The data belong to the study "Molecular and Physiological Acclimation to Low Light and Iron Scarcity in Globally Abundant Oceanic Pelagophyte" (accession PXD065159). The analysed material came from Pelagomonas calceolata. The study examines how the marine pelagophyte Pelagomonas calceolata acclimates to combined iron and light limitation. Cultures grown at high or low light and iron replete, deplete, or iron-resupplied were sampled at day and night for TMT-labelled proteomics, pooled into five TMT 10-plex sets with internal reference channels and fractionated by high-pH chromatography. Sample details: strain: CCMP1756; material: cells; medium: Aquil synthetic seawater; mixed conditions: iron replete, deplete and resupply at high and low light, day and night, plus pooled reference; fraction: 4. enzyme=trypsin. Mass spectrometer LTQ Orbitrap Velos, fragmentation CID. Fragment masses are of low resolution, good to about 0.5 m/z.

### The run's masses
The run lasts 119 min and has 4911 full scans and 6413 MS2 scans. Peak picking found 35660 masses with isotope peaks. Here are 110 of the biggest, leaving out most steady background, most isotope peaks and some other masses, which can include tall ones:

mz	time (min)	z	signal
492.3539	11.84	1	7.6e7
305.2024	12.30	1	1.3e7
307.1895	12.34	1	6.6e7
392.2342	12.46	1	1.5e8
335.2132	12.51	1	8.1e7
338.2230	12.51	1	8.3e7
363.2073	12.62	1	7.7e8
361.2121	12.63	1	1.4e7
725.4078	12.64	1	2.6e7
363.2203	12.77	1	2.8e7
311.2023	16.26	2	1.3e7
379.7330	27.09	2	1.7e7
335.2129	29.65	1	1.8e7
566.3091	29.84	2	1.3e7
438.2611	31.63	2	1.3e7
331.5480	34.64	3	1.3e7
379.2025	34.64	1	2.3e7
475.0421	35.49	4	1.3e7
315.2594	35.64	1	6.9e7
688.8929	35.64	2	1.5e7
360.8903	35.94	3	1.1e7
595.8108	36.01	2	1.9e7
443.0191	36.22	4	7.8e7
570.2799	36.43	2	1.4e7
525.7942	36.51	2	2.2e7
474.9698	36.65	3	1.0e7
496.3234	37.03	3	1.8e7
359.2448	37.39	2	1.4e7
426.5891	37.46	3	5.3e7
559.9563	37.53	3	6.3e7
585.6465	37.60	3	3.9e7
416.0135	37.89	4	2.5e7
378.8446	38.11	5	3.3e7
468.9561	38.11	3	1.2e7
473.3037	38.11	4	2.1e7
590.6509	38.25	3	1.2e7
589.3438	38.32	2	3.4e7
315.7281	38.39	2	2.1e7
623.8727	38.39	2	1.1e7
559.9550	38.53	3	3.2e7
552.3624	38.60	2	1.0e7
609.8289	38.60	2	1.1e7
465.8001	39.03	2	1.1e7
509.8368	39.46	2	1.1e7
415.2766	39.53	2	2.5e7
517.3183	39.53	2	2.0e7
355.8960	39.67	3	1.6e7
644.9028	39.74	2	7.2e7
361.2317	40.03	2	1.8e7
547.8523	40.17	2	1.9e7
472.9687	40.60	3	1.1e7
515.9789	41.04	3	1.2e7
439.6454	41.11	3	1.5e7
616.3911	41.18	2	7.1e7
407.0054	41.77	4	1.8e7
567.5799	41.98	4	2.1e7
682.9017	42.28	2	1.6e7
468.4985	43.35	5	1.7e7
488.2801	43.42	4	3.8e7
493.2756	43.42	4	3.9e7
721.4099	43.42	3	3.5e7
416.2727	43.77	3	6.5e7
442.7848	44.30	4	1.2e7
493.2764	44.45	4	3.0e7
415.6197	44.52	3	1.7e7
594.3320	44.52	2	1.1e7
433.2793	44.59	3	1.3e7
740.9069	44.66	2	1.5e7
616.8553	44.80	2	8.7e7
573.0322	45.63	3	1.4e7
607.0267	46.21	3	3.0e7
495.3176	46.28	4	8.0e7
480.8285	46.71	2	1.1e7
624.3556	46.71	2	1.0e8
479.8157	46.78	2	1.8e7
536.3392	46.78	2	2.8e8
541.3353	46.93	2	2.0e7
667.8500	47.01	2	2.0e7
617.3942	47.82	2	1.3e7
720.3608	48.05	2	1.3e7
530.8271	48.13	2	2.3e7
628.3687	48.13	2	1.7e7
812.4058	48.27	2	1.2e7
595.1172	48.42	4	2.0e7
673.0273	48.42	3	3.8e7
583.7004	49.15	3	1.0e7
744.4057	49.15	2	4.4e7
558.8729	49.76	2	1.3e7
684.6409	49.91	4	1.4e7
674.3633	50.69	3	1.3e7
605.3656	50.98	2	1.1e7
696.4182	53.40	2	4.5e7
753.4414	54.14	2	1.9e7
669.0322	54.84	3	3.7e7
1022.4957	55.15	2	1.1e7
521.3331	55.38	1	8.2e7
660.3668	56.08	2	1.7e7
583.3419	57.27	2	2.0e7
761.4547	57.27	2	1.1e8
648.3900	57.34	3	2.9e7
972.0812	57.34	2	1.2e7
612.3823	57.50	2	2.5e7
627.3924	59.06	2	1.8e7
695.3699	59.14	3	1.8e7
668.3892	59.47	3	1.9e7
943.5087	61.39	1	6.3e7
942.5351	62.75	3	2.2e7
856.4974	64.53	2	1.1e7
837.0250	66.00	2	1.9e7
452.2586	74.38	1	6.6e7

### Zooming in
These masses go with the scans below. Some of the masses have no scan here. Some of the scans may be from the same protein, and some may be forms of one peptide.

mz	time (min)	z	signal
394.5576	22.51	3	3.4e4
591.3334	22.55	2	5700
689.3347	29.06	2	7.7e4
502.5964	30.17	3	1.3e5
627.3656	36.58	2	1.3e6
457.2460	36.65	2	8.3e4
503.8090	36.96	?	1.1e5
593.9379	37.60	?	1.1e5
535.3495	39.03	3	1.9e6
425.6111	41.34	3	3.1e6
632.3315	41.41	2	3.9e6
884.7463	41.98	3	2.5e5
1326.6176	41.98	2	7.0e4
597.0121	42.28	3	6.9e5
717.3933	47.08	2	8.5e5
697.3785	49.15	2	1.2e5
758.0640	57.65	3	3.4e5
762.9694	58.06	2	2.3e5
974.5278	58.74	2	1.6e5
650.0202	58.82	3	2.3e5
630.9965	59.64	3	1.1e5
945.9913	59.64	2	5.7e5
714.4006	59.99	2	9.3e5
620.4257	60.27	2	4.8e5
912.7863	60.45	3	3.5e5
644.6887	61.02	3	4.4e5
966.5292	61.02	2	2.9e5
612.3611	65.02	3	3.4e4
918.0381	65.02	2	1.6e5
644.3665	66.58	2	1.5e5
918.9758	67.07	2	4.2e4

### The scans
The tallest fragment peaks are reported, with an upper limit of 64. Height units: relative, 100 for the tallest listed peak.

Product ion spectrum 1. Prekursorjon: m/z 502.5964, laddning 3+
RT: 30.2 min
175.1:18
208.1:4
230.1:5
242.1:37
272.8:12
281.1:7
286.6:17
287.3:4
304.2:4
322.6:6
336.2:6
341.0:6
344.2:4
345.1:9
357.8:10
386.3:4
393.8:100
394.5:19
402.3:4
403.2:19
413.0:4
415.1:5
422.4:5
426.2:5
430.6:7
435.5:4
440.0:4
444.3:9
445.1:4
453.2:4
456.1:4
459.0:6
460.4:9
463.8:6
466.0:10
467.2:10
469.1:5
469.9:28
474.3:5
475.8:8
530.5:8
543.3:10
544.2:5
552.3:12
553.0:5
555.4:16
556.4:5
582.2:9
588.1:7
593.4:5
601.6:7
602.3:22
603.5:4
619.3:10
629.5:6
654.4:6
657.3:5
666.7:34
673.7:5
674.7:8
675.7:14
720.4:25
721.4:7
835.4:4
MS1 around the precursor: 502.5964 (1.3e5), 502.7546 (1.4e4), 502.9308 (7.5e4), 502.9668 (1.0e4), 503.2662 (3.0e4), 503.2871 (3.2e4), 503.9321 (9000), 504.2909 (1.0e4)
Fragment matches:
175.1 y1 +R
304.2 y2 +E
403.2 y3 +V
619.3 y5 +DT
720.4 y6 +T
835.4 y7 +D
286.6 b3 2+ +(tmt)-RGE
393.8 b5 2+ +VD
444.3 b6 2+ +T
666.7 b10 2+
555.4 b3-NH3
654.4 b4-NH3
543.3 b8-H2O 2+
602.3 b9 2+ or y5-NH3
556.4 b3-NH3 isotope
721.4 y6 isotope
Likeliest peptide: (tmt)-RGEVDTDTVER
Certainty: almost certain, 99%
From: Uncharacterized protein (PECAL_2P15780, A0A8J2SDP3)

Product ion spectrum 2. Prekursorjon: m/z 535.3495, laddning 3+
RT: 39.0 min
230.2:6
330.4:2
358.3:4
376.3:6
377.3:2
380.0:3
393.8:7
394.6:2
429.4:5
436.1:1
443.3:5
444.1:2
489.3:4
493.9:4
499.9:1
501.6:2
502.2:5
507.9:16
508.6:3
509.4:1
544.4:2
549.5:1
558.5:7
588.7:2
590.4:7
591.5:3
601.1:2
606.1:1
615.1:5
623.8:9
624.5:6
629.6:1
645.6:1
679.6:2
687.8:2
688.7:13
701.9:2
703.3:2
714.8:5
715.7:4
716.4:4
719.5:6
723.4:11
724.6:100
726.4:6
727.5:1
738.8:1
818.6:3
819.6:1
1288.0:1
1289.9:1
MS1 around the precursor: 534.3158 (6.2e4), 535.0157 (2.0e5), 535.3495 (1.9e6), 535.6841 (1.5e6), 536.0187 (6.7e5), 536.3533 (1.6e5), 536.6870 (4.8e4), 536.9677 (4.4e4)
Fragment matches:
376.3 y1 +K(tmt)
489.3 y2 +I
590.4 y3 +T
719.5 y4 +E
818.6 y5 +V
588.7 y6 2+ +K(tmt)
623.8 y7 2+ +A
429.4 b2 +(tmt)-QA
393.8 b3 2+ +K(tmt)
443.3 b4 2+ +V
507.9 b5 2+ +E
558.5 b6 2+ +T
377.3 y1 isotope
591.5 y3 isotope
819.6 y5 isotope
Likeliest peptide: (tmt)-QAK(tmt)VETIK(tmt)
Certainty: almost certain, 99%
From: Uncharacterized protein (PCAL00307_LOCUS15769, A0A7S4EAK5)

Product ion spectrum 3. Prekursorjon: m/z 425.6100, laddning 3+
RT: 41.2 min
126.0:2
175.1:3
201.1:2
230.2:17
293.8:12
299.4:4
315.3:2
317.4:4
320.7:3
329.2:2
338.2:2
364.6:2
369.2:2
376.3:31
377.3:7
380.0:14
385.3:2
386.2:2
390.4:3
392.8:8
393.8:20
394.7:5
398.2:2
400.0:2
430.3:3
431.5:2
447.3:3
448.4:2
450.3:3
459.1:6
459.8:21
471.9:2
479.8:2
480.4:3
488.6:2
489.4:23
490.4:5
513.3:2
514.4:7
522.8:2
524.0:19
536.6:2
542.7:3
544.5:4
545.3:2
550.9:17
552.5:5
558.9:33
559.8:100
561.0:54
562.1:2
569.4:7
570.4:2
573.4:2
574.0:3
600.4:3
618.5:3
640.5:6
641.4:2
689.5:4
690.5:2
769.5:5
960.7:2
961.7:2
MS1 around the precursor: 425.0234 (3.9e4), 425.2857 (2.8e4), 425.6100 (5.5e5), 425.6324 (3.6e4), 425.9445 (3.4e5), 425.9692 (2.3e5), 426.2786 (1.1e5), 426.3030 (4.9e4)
Fragment matches:
376.3 y1 +K(tmt)
489.4 y2 +L
618.5 y3 +E
689.5 y4 +A
479.8 y6 2+ +LR
317.4 b1 +(tmt)-S
430.3 b2 +L
293.8 b3 2+ +R
393.8 b5 2+ +AE
450.3 b6 2+ +L
600.4 y3-H2O
569.4 b3-NH3
769.5 b5-NH3
377.3 y1 isotope
490.4 y2 isotope
570.4 b3-NH3 isotope
690.5 y4 isotope
Likeliest peptide: (tmt)-SLRAELK(tmt)
Certainty: highly likely, 90%
From: Uncharacterized protein (PCAL00307_LOCUS15769, A0A7S4EAK5)

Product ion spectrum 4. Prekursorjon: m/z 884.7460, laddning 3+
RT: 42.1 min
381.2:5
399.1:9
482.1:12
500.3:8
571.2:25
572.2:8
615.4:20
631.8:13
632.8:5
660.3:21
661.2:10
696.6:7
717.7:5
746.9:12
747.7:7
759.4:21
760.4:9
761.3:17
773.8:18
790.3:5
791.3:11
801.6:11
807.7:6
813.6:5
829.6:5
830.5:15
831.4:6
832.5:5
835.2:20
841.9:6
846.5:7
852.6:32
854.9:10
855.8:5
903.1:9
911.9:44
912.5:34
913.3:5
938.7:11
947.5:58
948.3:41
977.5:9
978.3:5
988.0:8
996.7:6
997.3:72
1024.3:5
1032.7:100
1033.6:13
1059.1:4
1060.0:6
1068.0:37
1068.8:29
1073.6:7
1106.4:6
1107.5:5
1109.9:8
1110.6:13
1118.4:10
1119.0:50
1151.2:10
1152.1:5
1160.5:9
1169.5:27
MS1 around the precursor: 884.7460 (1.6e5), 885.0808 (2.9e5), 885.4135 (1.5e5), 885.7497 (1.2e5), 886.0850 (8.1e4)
Fragment matches:
761.3 y6
381.2 y6 2+
977.5 y8 +TD
1106.4 y9 +E
746.9 y12 2+ +TER
790.3 y13 2+ +S
854.9 y14 2+ +E
911.9 y15 2+ +N
947.5 y16 2+ +A
1032.7 y18 2+ +AV
1068.0 y19 2+ +A
1118.4 y20 2+ +T
1169.5 y21 2+ +T
759.4 b8
830.5 b9 +A
1073.6 b11 +NE
1160.5 b12 +S
1110.6 b21 2+
903.1 y15-H2O 2+
1059.1 y19-H2O 2+
399.1 b4-H2O
500.3 b5-H2O
571.2 b6-H2O
660.3 y5 or b7
997.3 y17 2+ or b19 2+
572.2 b6-H2O isotope
760.4 b8 isotope
831.4 b9 isotope
978.3 y8 isotope
1107.5 y9 isotope
Likeliest peptide: (ac)-ATTTTAAVANESTERETDTQVEER
Certainty: almost certain, 99%
From: DNA replication licensing factor MCM6 (PCAL00307_LOCUS8226, A0A7S3ZT11)

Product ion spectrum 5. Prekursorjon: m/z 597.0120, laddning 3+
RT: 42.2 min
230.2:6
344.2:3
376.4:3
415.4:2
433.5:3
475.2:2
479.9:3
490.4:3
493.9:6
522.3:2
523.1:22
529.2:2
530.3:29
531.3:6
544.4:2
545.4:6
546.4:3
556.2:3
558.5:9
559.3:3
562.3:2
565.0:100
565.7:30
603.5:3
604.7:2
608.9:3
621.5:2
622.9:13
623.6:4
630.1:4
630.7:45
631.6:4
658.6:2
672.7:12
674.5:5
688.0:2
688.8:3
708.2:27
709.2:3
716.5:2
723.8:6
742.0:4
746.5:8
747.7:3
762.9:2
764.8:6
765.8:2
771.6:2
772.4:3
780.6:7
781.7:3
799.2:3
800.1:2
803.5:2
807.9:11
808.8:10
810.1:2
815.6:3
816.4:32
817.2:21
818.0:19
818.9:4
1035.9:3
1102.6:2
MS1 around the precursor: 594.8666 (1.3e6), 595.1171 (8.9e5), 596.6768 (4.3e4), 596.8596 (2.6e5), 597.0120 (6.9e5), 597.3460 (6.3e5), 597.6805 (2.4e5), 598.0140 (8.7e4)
Fragment matches:
545.4 y5
674.5 y6 +E
803.5 y7 +E
630.7 y9 2+ +VK(tmt)
688.0 y10 2+ +D
344.2 b1 +(tmt)-N
415.4 b2 +A
530.3 b3 +D
558.5 b6 2+ +VK(tmt)E
622.9 b7 2+ +E
672.7 b8 2+ +V
708.2 b9 2+ +A
807.9 b11 2+ +IS
531.3 b3 isotope
546.4 y5 isotope
Likeliest peptide: (tmt)-NADVK(tmt)EEVAISR
Certainty: almost certain, 99%
From: Uncharacterized protein (PCAL00307_LOCUS9444, A0A7S3ZU15)

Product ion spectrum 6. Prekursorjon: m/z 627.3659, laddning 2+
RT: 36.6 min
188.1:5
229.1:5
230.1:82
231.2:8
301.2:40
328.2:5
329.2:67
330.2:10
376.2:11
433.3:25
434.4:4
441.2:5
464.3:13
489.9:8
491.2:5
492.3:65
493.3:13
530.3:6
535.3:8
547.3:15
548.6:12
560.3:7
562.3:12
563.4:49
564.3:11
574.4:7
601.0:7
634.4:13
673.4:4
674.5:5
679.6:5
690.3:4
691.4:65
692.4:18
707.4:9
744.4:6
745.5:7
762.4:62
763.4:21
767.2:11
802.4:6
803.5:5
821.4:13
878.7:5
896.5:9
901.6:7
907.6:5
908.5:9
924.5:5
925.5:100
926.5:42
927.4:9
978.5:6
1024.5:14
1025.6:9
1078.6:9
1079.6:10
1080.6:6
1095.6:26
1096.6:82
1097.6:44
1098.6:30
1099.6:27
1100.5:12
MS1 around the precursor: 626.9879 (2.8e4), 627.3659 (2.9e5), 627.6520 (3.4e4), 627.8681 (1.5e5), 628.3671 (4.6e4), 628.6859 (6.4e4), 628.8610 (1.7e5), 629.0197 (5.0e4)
Fragment matches:
376.2 y1 +K(tmt)
433.3 y2 +G
547.3 y3 +N
634.4 y4 +S
691.4 y5 +G
762.4 y6 +A
925.5 y7 +Y
329.2 b1 +(tmt)-V
492.3 b2 +Y
563.4 b3 +A
707.4 b5 +GS
821.4 b6 +N
530.3 y3-NH3
673.4 y5-H2O
744.4 y6-H2O
745.5 y6-NH3
907.6 y7-H2O
908.5 y7-NH3
690.3 b5-NH3
301.2 a1
464.3 a2
535.3 a3
434.4 y2 isotope
493.3 b2 isotope
564.3 b3 isotope
692.4 y5 isotope
763.4 y6 isotope
926.5 y7 isotope
Likeliest peptide: (tmt)-VYAGSNGK(tmt)
Certainty: almost certain, 99%
From: Uncharacterized protein (PECAL_1P07800, A0A8J2WRJ2)

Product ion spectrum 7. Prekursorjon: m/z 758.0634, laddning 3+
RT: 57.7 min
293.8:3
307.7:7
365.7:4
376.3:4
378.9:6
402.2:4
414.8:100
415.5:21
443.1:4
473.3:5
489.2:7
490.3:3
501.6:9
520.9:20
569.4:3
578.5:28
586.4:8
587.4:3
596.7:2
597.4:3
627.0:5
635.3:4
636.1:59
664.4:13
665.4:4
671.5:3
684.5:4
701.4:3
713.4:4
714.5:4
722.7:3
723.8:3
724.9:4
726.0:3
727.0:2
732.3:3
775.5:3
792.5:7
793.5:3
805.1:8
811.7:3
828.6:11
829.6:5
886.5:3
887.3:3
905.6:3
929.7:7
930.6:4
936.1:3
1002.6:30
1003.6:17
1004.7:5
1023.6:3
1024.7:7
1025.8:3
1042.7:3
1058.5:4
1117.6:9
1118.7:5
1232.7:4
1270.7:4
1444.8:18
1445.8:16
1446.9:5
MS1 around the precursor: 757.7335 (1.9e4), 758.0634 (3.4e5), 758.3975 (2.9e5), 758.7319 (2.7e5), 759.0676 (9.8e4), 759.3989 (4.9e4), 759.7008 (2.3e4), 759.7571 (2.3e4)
Fragment matches:
402.2 y4
664.4 y6 +YV
792.5 y7 +Q
905.6 y8 +L
1002.6 y9 +P
1117.6 y10 +D
1232.7 y11 +D
1444.8 y13 +PD
828.6 b5
414.8 b5 2+
520.9 b7 2+ +PD
578.5 b8 2+ +D
1270.7 b9 +D
636.1 b9 2+
684.5 b10 2+ +P
805.1 b12 2+ +LQ
886.5 b13 2+ +Y
936.1 b14 2+ +V
775.5 y7-NH3
597.4 b3-NH3
1023.6 b7-NH3
586.4 a3
501.6 y9 2+ or y5
793.5 y7 isotope
829.6 b5 isotope
1003.6 y9 isotope
1118.7 y10 isotope
1445.8 y13 isotope
Likeliest peptide: (tmt)-RVEVDPDDDPLQYVGVAR
Certainty: almost certain, 99%
From: Histone deacetylase interacting domain-containing protein (PCAL00307_LOCUS4119, A0A7S4E3R0)

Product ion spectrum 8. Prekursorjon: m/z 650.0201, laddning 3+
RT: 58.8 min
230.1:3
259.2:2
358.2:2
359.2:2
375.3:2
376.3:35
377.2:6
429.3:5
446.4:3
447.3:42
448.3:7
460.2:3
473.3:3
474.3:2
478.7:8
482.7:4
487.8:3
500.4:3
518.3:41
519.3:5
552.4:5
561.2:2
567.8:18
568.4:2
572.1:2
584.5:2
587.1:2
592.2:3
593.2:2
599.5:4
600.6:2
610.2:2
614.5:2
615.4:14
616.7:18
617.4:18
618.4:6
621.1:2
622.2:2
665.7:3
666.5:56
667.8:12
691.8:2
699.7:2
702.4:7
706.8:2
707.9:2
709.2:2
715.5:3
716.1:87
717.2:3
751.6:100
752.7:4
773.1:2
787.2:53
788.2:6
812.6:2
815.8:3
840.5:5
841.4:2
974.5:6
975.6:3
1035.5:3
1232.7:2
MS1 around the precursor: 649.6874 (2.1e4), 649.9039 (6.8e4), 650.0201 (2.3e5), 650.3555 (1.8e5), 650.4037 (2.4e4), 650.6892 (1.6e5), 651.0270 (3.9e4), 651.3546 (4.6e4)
Fragment matches:
376.3 y1 +K(tmt)
447.3 y2 +A
518.3 y3 +A
617.4 y4 +V
473.3 b2 +(tmt)-QD
616.7 b9 2+
666.5 b10 2+ +V
716.1 b11 2+ +V
751.6 b12 2+ +A
787.2 b13 2+ +A
429.3 y2-H2O
500.4 y3-H2O
599.5 y4-H2O
377.2 y1 isotope
448.3 y2 isotope
519.3 y3 isotope
600.6 y4-H2O isotope
618.4 y4 isotope
Likeliest peptide: (tmt)-QDPAM(ox)SVEEVVAAK(tmt)
Certainty: almost certain, 99%
From: Uncharacterized protein (PECAL_1P07800, A0A8J2WRJ2)

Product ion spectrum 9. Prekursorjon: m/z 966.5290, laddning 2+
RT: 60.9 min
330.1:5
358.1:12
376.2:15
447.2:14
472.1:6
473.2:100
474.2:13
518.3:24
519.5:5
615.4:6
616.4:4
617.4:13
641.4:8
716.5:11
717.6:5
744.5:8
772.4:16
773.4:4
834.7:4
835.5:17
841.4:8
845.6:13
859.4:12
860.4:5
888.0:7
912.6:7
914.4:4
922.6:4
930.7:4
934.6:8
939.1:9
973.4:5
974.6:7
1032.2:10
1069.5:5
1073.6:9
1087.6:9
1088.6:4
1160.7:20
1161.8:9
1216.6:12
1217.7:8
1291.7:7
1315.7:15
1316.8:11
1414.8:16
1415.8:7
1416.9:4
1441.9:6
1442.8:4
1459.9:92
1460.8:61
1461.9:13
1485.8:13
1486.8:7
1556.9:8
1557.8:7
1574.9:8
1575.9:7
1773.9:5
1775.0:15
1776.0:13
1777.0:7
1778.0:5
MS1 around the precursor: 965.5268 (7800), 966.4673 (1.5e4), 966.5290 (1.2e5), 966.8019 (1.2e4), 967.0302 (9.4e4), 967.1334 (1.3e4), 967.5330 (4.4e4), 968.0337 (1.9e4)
Relative to scan 8, the neutral mass is about 16.00 Da lighter. Recurring here: scan 8's b2, y1, y2, y3 and y4.
Fragment matches:
376.2 y1 +K(tmt)
447.2 y2 +A
518.3 y3 +A
617.4 y4 +V
716.5 y5 +V
845.6 y6 +E
974.6 y7 +E
1073.6 y8 +V
1160.7 y9 +S
1291.7 y10 +M
1459.9 y12 +PA
1574.9 y13 +D
358.1 b1 +(tmt)-Q
473.2 b2 +D
641.4 b4 +PA
772.4 b5 +M
859.4 b6 +S
1087.6 b8 +VE
1216.6 b9 +E
1315.7 b10 +V
1414.8 b11 +V
1485.8 b12 +A
1441.9 y12-H2O
841.4 b6-H2O
1069.5 b8-H2O
330.1 a1
744.5 a5
1556.9 b13 or y13-H2O
474.2 b2 isotope
519.5 y3 isotope
717.6 y5 isotope
773.4 b5 isotope
860.4 b6 isotope
1088.6 b8 isotope
1161.8 y9 isotope
1217.7 b9 isotope
1316.8 b10 isotope
1415.8 b11 isotope
1460.8 y12 isotope
1486.8 b12 isotope
1575.9 y13 isotope
Likeliest peptide: (tmt)-QDPAMSVEEVVAAK(tmt)
Certainty: almost certain, 99%
From: Uncharacterized protein (PECAL_1P07800, A0A8J2WRJ2)

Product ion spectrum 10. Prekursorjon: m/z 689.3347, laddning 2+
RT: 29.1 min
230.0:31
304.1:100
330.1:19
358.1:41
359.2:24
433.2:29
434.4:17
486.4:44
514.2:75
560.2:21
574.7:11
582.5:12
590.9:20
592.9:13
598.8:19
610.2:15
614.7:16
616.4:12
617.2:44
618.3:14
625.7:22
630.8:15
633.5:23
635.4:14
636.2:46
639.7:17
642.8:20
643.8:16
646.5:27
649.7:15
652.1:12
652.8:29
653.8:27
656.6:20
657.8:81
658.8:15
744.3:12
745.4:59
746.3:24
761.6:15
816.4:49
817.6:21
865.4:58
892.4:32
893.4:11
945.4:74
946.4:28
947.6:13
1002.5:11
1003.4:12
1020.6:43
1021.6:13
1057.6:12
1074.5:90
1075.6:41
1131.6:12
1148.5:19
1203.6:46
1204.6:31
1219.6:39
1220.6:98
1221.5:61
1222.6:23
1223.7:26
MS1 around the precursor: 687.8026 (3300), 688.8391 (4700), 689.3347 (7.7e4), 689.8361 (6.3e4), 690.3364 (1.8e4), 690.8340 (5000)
Fragment matches:
304.1 y2 +ER
433.2 y3 +E
892.4 y7
1020.6 y8 +Q
358.1 b1 +(tmt)-Q
486.4 b2 +Q
617.2 b3 +M
745.4 b4 +Q
816.4 b5 +A
945.4 b6 +E
1074.5 b7 +E
1203.6 b8 +E
744.3 y6-NH3
1003.4 y8-NH3
330.1 a1
618.3 b3 isotope
746.3 b4 isotope
893.4 y7 isotope
946.4 b6 isotope
1021.6 y8 isotope
1075.6 b7 isotope
1204.6 b8 isotope
Likeliest peptide: (tmt)-QQMQAEEER
Certainty: almost certain, 99%
From: Uncharacterized protein (PCAL00307_LOCUS4082, A0A7S4E3X5)

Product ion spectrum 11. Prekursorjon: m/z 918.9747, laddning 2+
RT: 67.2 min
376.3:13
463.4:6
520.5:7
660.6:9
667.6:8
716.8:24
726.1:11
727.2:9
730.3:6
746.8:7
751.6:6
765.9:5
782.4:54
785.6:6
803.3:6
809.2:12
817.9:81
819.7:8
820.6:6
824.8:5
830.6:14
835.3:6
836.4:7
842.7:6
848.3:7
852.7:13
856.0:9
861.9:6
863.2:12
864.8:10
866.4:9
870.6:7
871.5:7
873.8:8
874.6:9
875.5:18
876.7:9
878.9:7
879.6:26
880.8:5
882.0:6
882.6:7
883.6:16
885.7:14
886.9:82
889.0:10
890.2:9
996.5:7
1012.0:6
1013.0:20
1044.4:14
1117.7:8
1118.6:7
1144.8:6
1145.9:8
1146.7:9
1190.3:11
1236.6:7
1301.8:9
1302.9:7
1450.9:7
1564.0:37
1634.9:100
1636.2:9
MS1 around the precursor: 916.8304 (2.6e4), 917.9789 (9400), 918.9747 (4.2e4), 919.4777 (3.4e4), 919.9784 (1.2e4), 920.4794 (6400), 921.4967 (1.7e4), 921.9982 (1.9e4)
Fragment matches: none
Likeliest peptide: unknown

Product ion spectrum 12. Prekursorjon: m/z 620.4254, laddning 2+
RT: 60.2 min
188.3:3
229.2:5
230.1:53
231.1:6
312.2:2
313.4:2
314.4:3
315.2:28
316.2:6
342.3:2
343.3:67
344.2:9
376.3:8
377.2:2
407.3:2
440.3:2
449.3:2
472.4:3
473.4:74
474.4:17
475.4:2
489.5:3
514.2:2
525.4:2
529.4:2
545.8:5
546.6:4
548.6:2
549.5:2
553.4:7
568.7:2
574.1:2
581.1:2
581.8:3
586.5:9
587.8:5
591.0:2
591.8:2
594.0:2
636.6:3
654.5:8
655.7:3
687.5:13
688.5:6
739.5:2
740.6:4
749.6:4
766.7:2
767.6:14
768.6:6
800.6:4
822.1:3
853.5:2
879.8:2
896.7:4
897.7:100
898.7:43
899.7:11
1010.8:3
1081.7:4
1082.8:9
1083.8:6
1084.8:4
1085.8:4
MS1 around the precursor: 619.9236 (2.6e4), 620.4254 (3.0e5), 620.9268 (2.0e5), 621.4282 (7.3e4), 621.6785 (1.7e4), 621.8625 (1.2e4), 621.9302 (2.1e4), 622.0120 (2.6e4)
Fragment matches:
376.3 y1 +K(tmt)
473.4 y2 +P
586.5 y3 +L
687.5 y4 +T
800.6 y5 +I
897.7 y6 +P
343.3 b1 +(tmt)-L
440.3 b2 +P
553.4 b3 +I
654.5 b4 +T
767.6 b5 +L
749.6 b5-H2O
315.2 a1
525.4 a3
377.2 y1 isotope
474.4 y2 isotope
655.7 b4 isotope
688.5 y4 isotope
768.6 b5 isotope
898.7 y6 isotope
Likeliest peptide: (tmt)-LPITLPK(tmt)
Certainty: almost certain, 99%
From: Large ribosomal subunit protein uL6 alpha-beta domain-containing protein (PCAL00307_LOCUS19091, A0A7S4A517)

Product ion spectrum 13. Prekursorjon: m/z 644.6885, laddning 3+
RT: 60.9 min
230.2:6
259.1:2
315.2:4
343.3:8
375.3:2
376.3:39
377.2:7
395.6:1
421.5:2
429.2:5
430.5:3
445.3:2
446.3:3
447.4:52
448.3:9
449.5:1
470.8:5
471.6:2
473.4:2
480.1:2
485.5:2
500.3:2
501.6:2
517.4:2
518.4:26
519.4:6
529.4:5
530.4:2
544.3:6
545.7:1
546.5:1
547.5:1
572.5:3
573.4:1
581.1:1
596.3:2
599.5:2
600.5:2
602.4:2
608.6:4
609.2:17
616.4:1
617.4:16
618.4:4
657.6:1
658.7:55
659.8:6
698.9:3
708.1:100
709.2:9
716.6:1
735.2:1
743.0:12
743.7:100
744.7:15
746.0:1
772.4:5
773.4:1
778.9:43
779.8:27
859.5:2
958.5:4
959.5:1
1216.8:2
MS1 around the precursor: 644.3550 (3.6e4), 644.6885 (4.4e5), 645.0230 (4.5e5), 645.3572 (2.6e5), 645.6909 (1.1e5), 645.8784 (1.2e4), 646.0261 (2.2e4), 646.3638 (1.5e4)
Same neutral mass as scan 9, at another charge and at about the same time. The peaks in common include that scan's b5, b6, y1, y2, y3 and y4.
Fragment matches:
376.3 y1 +K(tmt)
447.4 y2 +A
518.4 y3 +A
617.4 y4 +V
772.4 b5
859.5 b6 +S
958.5 b7 +V
544.3 b8 2+ +E
609.2 b9 2+ +E
658.7 b10 2+ +V
708.1 b11 2+ +V
743.7 b12 2+ +A
778.9 b13 2+ +A
429.2 y2-H2O
500.3 y3-H2O
470.8 b7-H2O 2+
698.9 b11-H2O 2+
377.2 y1 isotope
448.3 y2 isotope
519.4 y3 isotope
618.4 y4 isotope
773.4 b5 isotope
959.5 b7 isotope
Likeliest peptide: (tmt)-QDPAMSVEEVVAAK(tmt)
Certainty: almost certain, 99%
From: Uncharacterized protein (PECAL_1P07800, A0A8J2WRJ2)

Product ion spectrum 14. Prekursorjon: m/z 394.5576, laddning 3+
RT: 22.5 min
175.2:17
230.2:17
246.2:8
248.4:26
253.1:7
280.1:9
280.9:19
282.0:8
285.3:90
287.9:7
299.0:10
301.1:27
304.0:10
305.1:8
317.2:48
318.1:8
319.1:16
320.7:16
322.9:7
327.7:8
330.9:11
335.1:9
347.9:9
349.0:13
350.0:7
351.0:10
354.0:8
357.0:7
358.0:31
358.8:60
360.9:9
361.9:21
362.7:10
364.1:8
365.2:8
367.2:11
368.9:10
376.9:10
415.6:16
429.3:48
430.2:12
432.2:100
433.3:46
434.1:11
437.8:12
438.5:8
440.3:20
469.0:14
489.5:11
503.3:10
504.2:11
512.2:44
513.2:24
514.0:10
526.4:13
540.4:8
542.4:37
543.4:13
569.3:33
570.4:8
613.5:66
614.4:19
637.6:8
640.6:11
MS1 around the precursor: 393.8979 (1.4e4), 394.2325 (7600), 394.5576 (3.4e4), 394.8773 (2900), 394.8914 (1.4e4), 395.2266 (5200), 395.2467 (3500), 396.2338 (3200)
Fragment matches:
175.2 y1 +R
246.2 y2 +A
317.2 y3 +A
432.2 y4 +D
569.3 y5 +H
285.3 y5 2+
320.7 y6 2+ +A
429.3 b2 +(tmt)-QA
542.4 b3 +L
613.5 b4 +A
469.0 b7 2+ +HDA
430.2 b2 isotope
543.4 b3 isotope
570.4 y5 isotope
614.4 b4 isotope
Likeliest peptide: (tmt)-QALAHDAAR
Certainty: almost certain, 99%
From: POTRA domain-containing protein (PECAL_6P11270, A0A8J2X4U8)

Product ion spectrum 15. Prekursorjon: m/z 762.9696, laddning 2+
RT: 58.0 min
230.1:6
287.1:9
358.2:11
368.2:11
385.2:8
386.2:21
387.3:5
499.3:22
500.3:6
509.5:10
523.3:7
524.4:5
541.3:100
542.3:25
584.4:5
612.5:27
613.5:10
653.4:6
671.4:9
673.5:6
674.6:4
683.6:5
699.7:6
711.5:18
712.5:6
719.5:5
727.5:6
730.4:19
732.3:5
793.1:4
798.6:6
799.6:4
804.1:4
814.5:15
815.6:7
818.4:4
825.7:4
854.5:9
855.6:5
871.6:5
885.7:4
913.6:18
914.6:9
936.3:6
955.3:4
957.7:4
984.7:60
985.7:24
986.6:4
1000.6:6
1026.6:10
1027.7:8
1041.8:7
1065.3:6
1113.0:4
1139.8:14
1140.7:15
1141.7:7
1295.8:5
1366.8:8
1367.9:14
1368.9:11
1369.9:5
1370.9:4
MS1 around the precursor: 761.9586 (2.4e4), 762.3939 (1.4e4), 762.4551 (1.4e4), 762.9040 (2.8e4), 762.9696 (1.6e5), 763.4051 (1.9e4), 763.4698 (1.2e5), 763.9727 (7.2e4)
Fragment matches:
385.2 y3 +PIR
541.3 y5 +GV
727.5 y7 +AD
814.5 y8 +S
913.6 y9 +V
1026.6 y10 +I
1139.8 y11 +L
287.1 b1 +(tmt)-G
386.2 b2 +V
499.3 b3 +L
612.5 b4 +I
711.5 b5 +V
798.6 b6 +S
984.7 b8 +AD
1140.7 b10 +GV
523.3 y5-H2O
358.2 a2
584.4 a4
683.6 a5
368.2 y3-NH3 or b2-H2O
387.3 b2 isotope
500.3 b3 isotope
542.3 y5 isotope
613.5 b4 isotope
712.5 b5 isotope
815.6 y8 isotope
914.6 y9 isotope
985.7 b8 isotope
1027.7 y10 isotope
1141.7 b10 isotope
Likeliest peptide: (tmt)-GVLIVSADGVPIR
Certainty: almost certain, 99%
From: Dynein light chain roadblock (PECAL_1P24790, A0A8J2WXW4)

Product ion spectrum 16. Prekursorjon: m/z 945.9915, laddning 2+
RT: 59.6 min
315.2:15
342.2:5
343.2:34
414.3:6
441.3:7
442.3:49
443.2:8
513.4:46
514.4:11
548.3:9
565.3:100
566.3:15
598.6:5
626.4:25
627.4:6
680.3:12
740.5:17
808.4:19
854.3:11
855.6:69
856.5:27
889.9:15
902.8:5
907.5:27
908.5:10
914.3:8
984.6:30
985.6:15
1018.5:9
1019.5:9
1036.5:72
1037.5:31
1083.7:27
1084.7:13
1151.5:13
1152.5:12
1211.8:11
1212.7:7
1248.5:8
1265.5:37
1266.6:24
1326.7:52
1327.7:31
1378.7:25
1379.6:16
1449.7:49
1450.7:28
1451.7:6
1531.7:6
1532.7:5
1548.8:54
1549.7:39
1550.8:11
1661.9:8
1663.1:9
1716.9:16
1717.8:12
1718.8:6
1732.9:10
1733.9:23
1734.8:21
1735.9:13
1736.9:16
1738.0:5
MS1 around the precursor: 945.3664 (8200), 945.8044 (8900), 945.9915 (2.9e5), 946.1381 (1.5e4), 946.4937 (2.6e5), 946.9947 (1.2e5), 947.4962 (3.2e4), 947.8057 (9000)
Fragment matches:
565.3 y4
680.3 y5 +D
808.4 y6 +Q
907.5 y7 +V
1036.5 y8 +E
1151.5 y9 +D
1265.5 y10 +N
1378.7 y11 +L
1449.7 y12 +A
1548.8 y13 +V
343.2 b1 +(tmt)-I
442.3 b2 +V
513.4 b3 +A
626.4 b4 +L
740.5 b5 +N
855.6 b6 +D
984.6 b7 +E
1083.7 b8 +V
1211.8 b9 +Q
1326.7 b10 +D
1716.9 b13 +FNE
548.3 y4-NH3
1018.5 y8-H2O
1019.5 y8-NH3
1248.5 y10-NH3
1531.7 y13-NH3
315.2 a1
414.3 a2
598.6 a4
443.2 b2 isotope
514.4 b3 isotope
566.3 y4 isotope
627.4 b4 isotope
856.5 b6 isotope
908.5 y7 isotope
985.6 b7 isotope
1037.5 y8 isotope
1084.7 b8 isotope
1152.5 y9 isotope
1212.7 b9 isotope
1266.6 y10 isotope
1327.7 b10 isotope
1379.6 y11 isotope
1450.7 y12 isotope
1532.7 y13-NH3 isotope
1549.7 y13 isotope
1717.8 b13 isotope
Likeliest peptide: (tmt)-IVALNDEVQDFNER
Certainty: almost certain, 99%
From: Uncharacterized protein (PCAL00307_LOCUS15769, A0A7S4EAK5)

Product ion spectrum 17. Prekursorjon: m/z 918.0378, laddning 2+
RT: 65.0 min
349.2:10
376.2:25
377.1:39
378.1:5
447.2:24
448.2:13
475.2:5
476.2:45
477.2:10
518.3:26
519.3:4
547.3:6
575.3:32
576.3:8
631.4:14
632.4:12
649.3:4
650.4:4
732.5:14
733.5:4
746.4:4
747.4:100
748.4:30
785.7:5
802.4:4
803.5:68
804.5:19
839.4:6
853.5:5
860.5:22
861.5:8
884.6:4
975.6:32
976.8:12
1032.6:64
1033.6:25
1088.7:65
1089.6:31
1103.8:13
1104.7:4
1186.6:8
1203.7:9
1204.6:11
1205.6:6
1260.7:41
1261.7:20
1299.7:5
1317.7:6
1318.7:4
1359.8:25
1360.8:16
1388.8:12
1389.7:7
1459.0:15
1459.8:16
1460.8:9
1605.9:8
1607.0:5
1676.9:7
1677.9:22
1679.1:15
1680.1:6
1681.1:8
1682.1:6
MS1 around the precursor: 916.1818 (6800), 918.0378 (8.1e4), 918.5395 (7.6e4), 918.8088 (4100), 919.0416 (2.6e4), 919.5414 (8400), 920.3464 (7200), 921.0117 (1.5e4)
Fragment matches:
376.2 y1 +K(tmt)
447.2 y2 +A
518.3 y3 +A
631.4 y4 +L
732.5 y5 +T
803.5 y6 +A
975.6 y8 +GD
1088.7 y9 +L
1203.7 y10 +D
1260.7 y11 +G
1359.8 y12 +V
1459.0 y13 +V
377.1 b1 +(tmt)-F
476.2 b2 +V
575.3 b3 +V
632.4 b4 +G
747.4 b5 +D
860.5 b6 +L
1032.6 b8 +GD
1204.6 b10 +AT
1317.7 b11 +L
1388.8 b12 +A
1459.8 b13 +A
1299.7 b11-H2O
349.2 a1
547.3 a3
1186.6 b10-H2O or y10-NH3
378.1 b1 isotope
477.2 b2 isotope
519.3 y3 isotope
576.3 b3 isotope
733.5 y5 isotope
748.4 b5 isotope
804.5 y6 isotope
861.5 b6 isotope
976.8 y8 isotope
1033.6 b8 isotope
1089.6 y9 isotope
1205.6 b10 isotope
1261.7 y11 isotope
1318.7 b11 isotope
1360.8 y12 isotope
1389.7 b12 isotope
1460.8 b13 isotope
Likeliest peptide: (tmt)-FVVGDLGDATLAAK(tmt)
Certainty: almost certain, 99%
From: mRNA (guanine-N(7))-methyltransferase (PCAL00307_LOCUS7313, A0A7S3ZS14)

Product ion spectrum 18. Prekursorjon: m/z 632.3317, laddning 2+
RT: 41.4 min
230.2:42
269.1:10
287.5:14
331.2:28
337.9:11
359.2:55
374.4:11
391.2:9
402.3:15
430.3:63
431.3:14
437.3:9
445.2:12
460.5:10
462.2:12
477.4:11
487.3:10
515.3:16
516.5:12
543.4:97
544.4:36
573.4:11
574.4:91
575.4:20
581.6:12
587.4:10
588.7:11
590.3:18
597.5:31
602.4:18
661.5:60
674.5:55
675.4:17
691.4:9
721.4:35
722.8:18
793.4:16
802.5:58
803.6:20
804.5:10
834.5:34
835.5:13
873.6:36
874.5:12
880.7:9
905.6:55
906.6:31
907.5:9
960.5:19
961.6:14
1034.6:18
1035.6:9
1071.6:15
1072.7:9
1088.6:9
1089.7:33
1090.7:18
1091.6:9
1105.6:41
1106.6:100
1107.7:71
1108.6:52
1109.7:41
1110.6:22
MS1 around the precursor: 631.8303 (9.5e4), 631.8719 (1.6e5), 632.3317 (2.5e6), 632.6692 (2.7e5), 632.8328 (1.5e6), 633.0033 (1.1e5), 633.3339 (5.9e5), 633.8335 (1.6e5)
Fragment matches:
391.2 y3 +SER
462.2 y4 +A
590.3 y5 +Q
721.4 y6 +M
834.5 y7 +L
905.6 y8 +A
359.2 b1 +(tmt)-E
430.3 b2 +A
543.4 b3 +L
674.5 b4 +M
802.5 b5 +Q
873.6 b6 +A
960.5 b7 +S
1089.7 b8 +E
573.4 y5-NH3
1071.6 b8-H2O
331.2 a1
402.3 a2
431.3 b2 isotope
544.4 b3 isotope
675.4 b4 isotope
803.6 b5 isotope
835.5 y7 isotope
874.5 b6 isotope
906.6 y8 isotope
961.6 b7 isotope
1072.7 b8-H2O isotope
1090.7 b8 isotope
Likeliest peptide: (tmt)-EALMQASER
Certainty: almost certain, 99%
From: SAM domain-containing protein (PECAL_5P27680, A0A8J2SYD0)

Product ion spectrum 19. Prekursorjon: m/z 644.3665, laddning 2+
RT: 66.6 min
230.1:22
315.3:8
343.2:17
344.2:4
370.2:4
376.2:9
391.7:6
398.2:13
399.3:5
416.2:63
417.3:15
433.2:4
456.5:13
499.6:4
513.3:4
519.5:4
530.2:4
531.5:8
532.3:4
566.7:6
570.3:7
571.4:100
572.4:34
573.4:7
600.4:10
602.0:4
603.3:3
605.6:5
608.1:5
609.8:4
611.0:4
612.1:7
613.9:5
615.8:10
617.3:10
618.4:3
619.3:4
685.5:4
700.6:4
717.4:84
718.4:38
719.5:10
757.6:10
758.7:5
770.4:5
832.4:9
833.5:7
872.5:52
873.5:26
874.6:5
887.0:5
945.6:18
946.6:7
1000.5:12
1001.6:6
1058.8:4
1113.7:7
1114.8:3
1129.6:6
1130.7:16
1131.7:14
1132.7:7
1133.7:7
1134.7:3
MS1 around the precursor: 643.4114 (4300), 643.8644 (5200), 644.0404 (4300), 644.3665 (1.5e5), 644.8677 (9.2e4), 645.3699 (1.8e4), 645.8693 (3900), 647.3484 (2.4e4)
Fragment matches:
416.2 y3 +QLR
717.4 y5 +WD
832.4 y6 +D
945.6 y7 +L
343.2 b1 +(tmt)-L
456.5 b2 +L
571.4 b3 +D
757.6 b4 +W
872.5 b5 +D
1000.5 b6 +Q
1113.7 b7 +L
398.2 y3-H2O
513.3 y4-H2O
315.3 a1
417.3 y3 isotope
572.4 b3 isotope
718.4 y5 isotope
758.7 b4 isotope
873.5 b5 isotope
946.6 y7 isotope
1001.6 b6 isotope
1114.8 b7 isotope
Likeliest peptide: (tmt)-LLDWDQLR
Certainty: almost certain, 99%
From: NADP-dependent oxidoreductase domain-containing protein (PECAL_1P31250, A0A8J2WSH8)

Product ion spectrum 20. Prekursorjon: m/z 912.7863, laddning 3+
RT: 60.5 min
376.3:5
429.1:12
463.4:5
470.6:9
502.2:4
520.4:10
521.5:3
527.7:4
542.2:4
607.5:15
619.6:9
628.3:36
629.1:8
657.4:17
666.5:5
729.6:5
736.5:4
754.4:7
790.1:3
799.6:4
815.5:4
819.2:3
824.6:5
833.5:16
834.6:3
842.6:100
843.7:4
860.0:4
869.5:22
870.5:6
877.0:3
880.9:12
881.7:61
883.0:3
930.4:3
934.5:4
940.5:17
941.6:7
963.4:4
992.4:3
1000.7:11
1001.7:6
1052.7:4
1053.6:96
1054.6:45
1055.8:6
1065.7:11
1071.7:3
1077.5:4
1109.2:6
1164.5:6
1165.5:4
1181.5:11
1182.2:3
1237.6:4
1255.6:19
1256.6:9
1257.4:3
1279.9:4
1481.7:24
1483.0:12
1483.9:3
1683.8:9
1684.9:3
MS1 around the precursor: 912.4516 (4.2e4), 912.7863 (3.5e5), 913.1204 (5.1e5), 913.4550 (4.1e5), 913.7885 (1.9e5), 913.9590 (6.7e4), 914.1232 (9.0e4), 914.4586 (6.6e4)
Fragment matches:
376.3 y1 +K(tmt)
463.4 y2 +S
520.4 y3 +G
607.5 y4 +S
1000.7 y7 +MDF
1255.6 y10 +PSA
628.3 y10 2+
729.6 y12 2+ +SD
1683.8 y14 +PE
842.6 y14 2+
429.1 b3 +(tmt)-AAG
542.2 b4 +L
657.4 b5 +D
940.5 b8 +PDA
1053.6 b9 +L
1481.7 b13
790.1 b14 2+ +P
1065.7 b19 2+
1109.2 b20 2+ +S
1181.5 b22 2+ +GS
1237.6 y10-H2O
860.0 b16-H2O 2+
833.5 b15 2+ or y14-H2O 2+
869.5 y6 or b7
521.5 y3 isotope
941.6 b8 isotope
1001.7 y7 isotope
1054.6 b9 isotope
1256.6 y10 isotope
1684.9 y14 isotope
Likeliest peptide: (tmt)-AAGLDPDALPESDPSAMDFSGSK(tmt)
Certainty: almost certain, 99%
From: Nitronate monooxygenase domain-containing protein (PECAL_1P28220, A0A8J2S8S6)

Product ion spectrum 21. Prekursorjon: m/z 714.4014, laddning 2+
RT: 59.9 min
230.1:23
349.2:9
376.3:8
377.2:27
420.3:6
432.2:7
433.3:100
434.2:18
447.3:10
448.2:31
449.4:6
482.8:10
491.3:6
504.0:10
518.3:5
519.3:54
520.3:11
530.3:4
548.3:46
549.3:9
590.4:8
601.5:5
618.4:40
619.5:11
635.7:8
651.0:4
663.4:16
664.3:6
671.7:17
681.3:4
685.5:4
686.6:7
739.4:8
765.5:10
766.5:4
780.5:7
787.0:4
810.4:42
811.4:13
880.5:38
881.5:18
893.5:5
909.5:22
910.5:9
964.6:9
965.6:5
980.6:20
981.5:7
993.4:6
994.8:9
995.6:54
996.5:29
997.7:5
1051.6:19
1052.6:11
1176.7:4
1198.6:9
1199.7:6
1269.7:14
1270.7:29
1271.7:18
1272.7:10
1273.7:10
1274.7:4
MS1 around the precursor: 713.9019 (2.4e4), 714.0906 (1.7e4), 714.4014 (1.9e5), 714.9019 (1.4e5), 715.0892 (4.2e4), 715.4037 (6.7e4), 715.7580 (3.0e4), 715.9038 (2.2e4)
Fragment matches:
376.3 y1 +K(tmt)
433.3 y2 +G
548.3 y3 +D
663.4 y4 +D
810.4 y5 +F
909.5 y6 +V
980.6 y7 +A
1051.6 y8 +A
377.2 b1 +(tmt)-F
448.2 b2 +A
519.3 b3 +A
618.4 b4 +V
765.5 b5 +F
880.5 b6 +D
995.6 b7 +D
1052.6 b8 +G
530.3 y3-H2O
349.2 a1
420.3 a2
590.4 a4
434.2 y2 isotope
449.4 b2 isotope
520.3 b3 isotope
549.3 y3 isotope
619.5 b4 isotope
664.3 y4 isotope
766.5 b5 isotope
811.4 y5 isotope
881.5 b6 isotope
910.5 y6 isotope
981.5 y7 isotope
996.5 b7 isotope
Likeliest peptide: (tmt)-FAAVFDDGK(tmt)
Certainty: almost certain, 99%
From: Redoxin domain-containing protein (PECAL_3P06880, A0A8J2X1S9)

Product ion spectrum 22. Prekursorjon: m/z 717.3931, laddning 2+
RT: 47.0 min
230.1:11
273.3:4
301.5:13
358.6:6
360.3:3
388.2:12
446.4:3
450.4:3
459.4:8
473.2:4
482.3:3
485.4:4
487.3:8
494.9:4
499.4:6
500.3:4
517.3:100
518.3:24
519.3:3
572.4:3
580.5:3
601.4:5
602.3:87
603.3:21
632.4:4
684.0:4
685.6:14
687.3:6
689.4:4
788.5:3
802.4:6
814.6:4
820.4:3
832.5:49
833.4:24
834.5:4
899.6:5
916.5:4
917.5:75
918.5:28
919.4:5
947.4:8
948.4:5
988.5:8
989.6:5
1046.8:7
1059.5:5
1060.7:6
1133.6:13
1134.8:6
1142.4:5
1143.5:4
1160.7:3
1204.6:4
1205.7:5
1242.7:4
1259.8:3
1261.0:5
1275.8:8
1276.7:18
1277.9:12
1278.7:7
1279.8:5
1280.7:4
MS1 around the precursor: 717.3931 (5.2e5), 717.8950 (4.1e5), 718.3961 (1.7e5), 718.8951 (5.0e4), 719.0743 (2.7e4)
Fragment matches:
446.4 y4
517.3 y5 +A
632.4 y6 +D
832.5 y8 +LS
947.4 y9 +D
1133.6 y11 +SV
388.2 b2 +(tmt)-AS
487.3 b3 +V
602.3 b4 +D
802.4 b6 +LS
917.5 b7 +D
988.5 b8 +A
1059.5 b9 +A
1160.7 b10 +T
499.4 y5-H2O
273.3 a1
459.4 a3
518.3 y5 isotope
603.3 b4 isotope
833.4 y8 isotope
918.5 b7 isotope
948.4 y9 isotope
989.6 b8 isotope
1134.8 y11 isotope
Likeliest peptide: (tmt)-ASVDLSDAATVR
Certainty: almost certain, 99%
From: Uncharacterized protein (PCAL00307_LOCUS9444, A0A7S3ZU15)

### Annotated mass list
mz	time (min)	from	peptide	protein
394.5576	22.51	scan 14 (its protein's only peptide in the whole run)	(tmt)-QALAHDAAR	POTRA domain-containing protein (A0A8J2X4U8) (rests on one peptide)
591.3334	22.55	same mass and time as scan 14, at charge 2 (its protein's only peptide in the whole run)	(tmt)-QALAHDAAR	POTRA domain-containing protein (A0A8J2X4U8) (rests on one peptide)
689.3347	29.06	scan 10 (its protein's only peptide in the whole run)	(tmt)-QQMQAEEER	Uncharacterized protein (A0A7S4E3X5) (rests on one peptide)
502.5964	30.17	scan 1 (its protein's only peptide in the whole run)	(tmt)-RGEVDTDTVER	Uncharacterized protein (A0A8J2SDP3) (rests on one peptide)
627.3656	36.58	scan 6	(tmt)-VYAGSNGK(tmt)	Uncharacterized protein (A0A8J2WRJ2)
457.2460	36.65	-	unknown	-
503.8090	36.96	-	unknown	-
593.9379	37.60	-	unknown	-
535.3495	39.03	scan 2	(tmt)-QAK(tmt)VETIK(tmt)	Uncharacterized protein (A0A7S4EAK5)
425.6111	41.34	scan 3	(tmt)-SLRAELK(tmt)	Uncharacterized protein (A0A7S4EAK5)
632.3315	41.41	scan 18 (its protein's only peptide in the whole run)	(tmt)-EALMQASER	SAM domain-containing protein (A0A8J2SYD0) (rests on one peptide)
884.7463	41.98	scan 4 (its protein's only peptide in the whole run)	(ac)-ATTTTAAVANESTERETDTQVEER	DNA replication licensing factor MCM6 (A0A7S3ZT11) (rests on one peptide)
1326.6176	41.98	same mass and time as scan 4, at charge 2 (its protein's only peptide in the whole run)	(ac)-ATTTTAAVANESTERETDTQVEER	DNA replication licensing factor MCM6 (A0A7S3ZT11) (rests on one peptide)
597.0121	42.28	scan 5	(tmt)-NADVK(tmt)EEVAISR	Uncharacterized protein (A0A7S3ZU15)
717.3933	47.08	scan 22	(tmt)-ASVDLSDAATVR	Uncharacterized protein (A0A7S3ZU15)
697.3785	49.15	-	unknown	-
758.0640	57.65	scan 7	(tmt)-RVEVDPDDDPLQYVGVAR	Histone deacetylase interacting domain-containing protein (A0A7S4E3R0)
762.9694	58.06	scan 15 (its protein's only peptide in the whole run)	(tmt)-GVLIVSADGVPIR	Dynein light chain roadblock (A0A8J2WXW4) (rests on one peptide)
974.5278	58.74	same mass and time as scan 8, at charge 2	(tmt)-QDPAM(ox)SVEEVVAAK(tmt)	Uncharacterized protein (A0A8J2WRJ2)
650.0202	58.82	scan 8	(tmt)-QDPAM(ox)SVEEVVAAK(tmt)	Uncharacterized protein (A0A8J2WRJ2)
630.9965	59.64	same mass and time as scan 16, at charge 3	(tmt)-IVALNDEVQDFNER	Uncharacterized protein (A0A7S4EAK5)
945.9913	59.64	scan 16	(tmt)-IVALNDEVQDFNER	Uncharacterized protein (A0A7S4EAK5)
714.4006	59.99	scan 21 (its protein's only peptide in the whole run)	(tmt)-FAAVFDDGK(tmt)	Redoxin domain-containing protein (A0A8J2X1S9) (rests on one peptide)
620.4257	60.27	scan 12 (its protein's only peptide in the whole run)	(tmt)-LPITLPK(tmt)	Large ribosomal subunit protein uL6 alpha-beta domain-containing protein (A0A7S4A517) (rests on one peptide)
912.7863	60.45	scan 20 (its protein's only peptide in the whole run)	(tmt)-AAGLDPDALPESDPSAMDFSGSK(tmt)	Nitronate monooxygenase domain-containing protein (A0A8J2S8S6) (rests on one peptide)
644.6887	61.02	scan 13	(tmt)-QDPAMSVEEVVAAK(tmt)	Uncharacterized protein (A0A8J2WRJ2)
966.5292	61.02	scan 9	(tmt)-QDPAMSVEEVVAAK(tmt)	Uncharacterized protein (A0A8J2WRJ2)
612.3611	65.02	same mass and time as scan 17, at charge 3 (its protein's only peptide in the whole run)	(tmt)-FVVGDLGDATLAAK(tmt)	mRNA (guanine-N(7))-methyltransferase (A0A7S3ZS14) (rests on one peptide)
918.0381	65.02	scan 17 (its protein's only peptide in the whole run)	(tmt)-FVVGDLGDATLAAK(tmt)	mRNA (guanine-N(7))-methyltransferase (A0A7S3ZS14) (rests on one peptide)
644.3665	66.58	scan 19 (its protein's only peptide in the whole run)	(tmt)-LLDWDQLR	NADP-dependent oxidoreductase domain-containing protein (A0A8J2WSH8) (rests on one peptide)
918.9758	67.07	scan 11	unknown	-

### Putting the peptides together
- Scans 2, 3 and 16: 3 peptides of Uncharacterized protein (PCAL00307_LOCUS15769, A0A7S4EAK5). These scans cover residues 56-69, 135-141 and 260-267 of its 533 residues.
- Scans 5 and 22: 2 peptides of Uncharacterized protein (PCAL00307_LOCUS9444, A0A7S3ZU15). These scans cover residues 44-55 and 443-454 of its 590 residues.
- Scans 6, 8, 9 and 13: 2 peptides of Uncharacterized protein (PECAL_1P07800, A0A8J2WRJ2). These scans cover residues 44-51 and 77-90 of its 111 residues.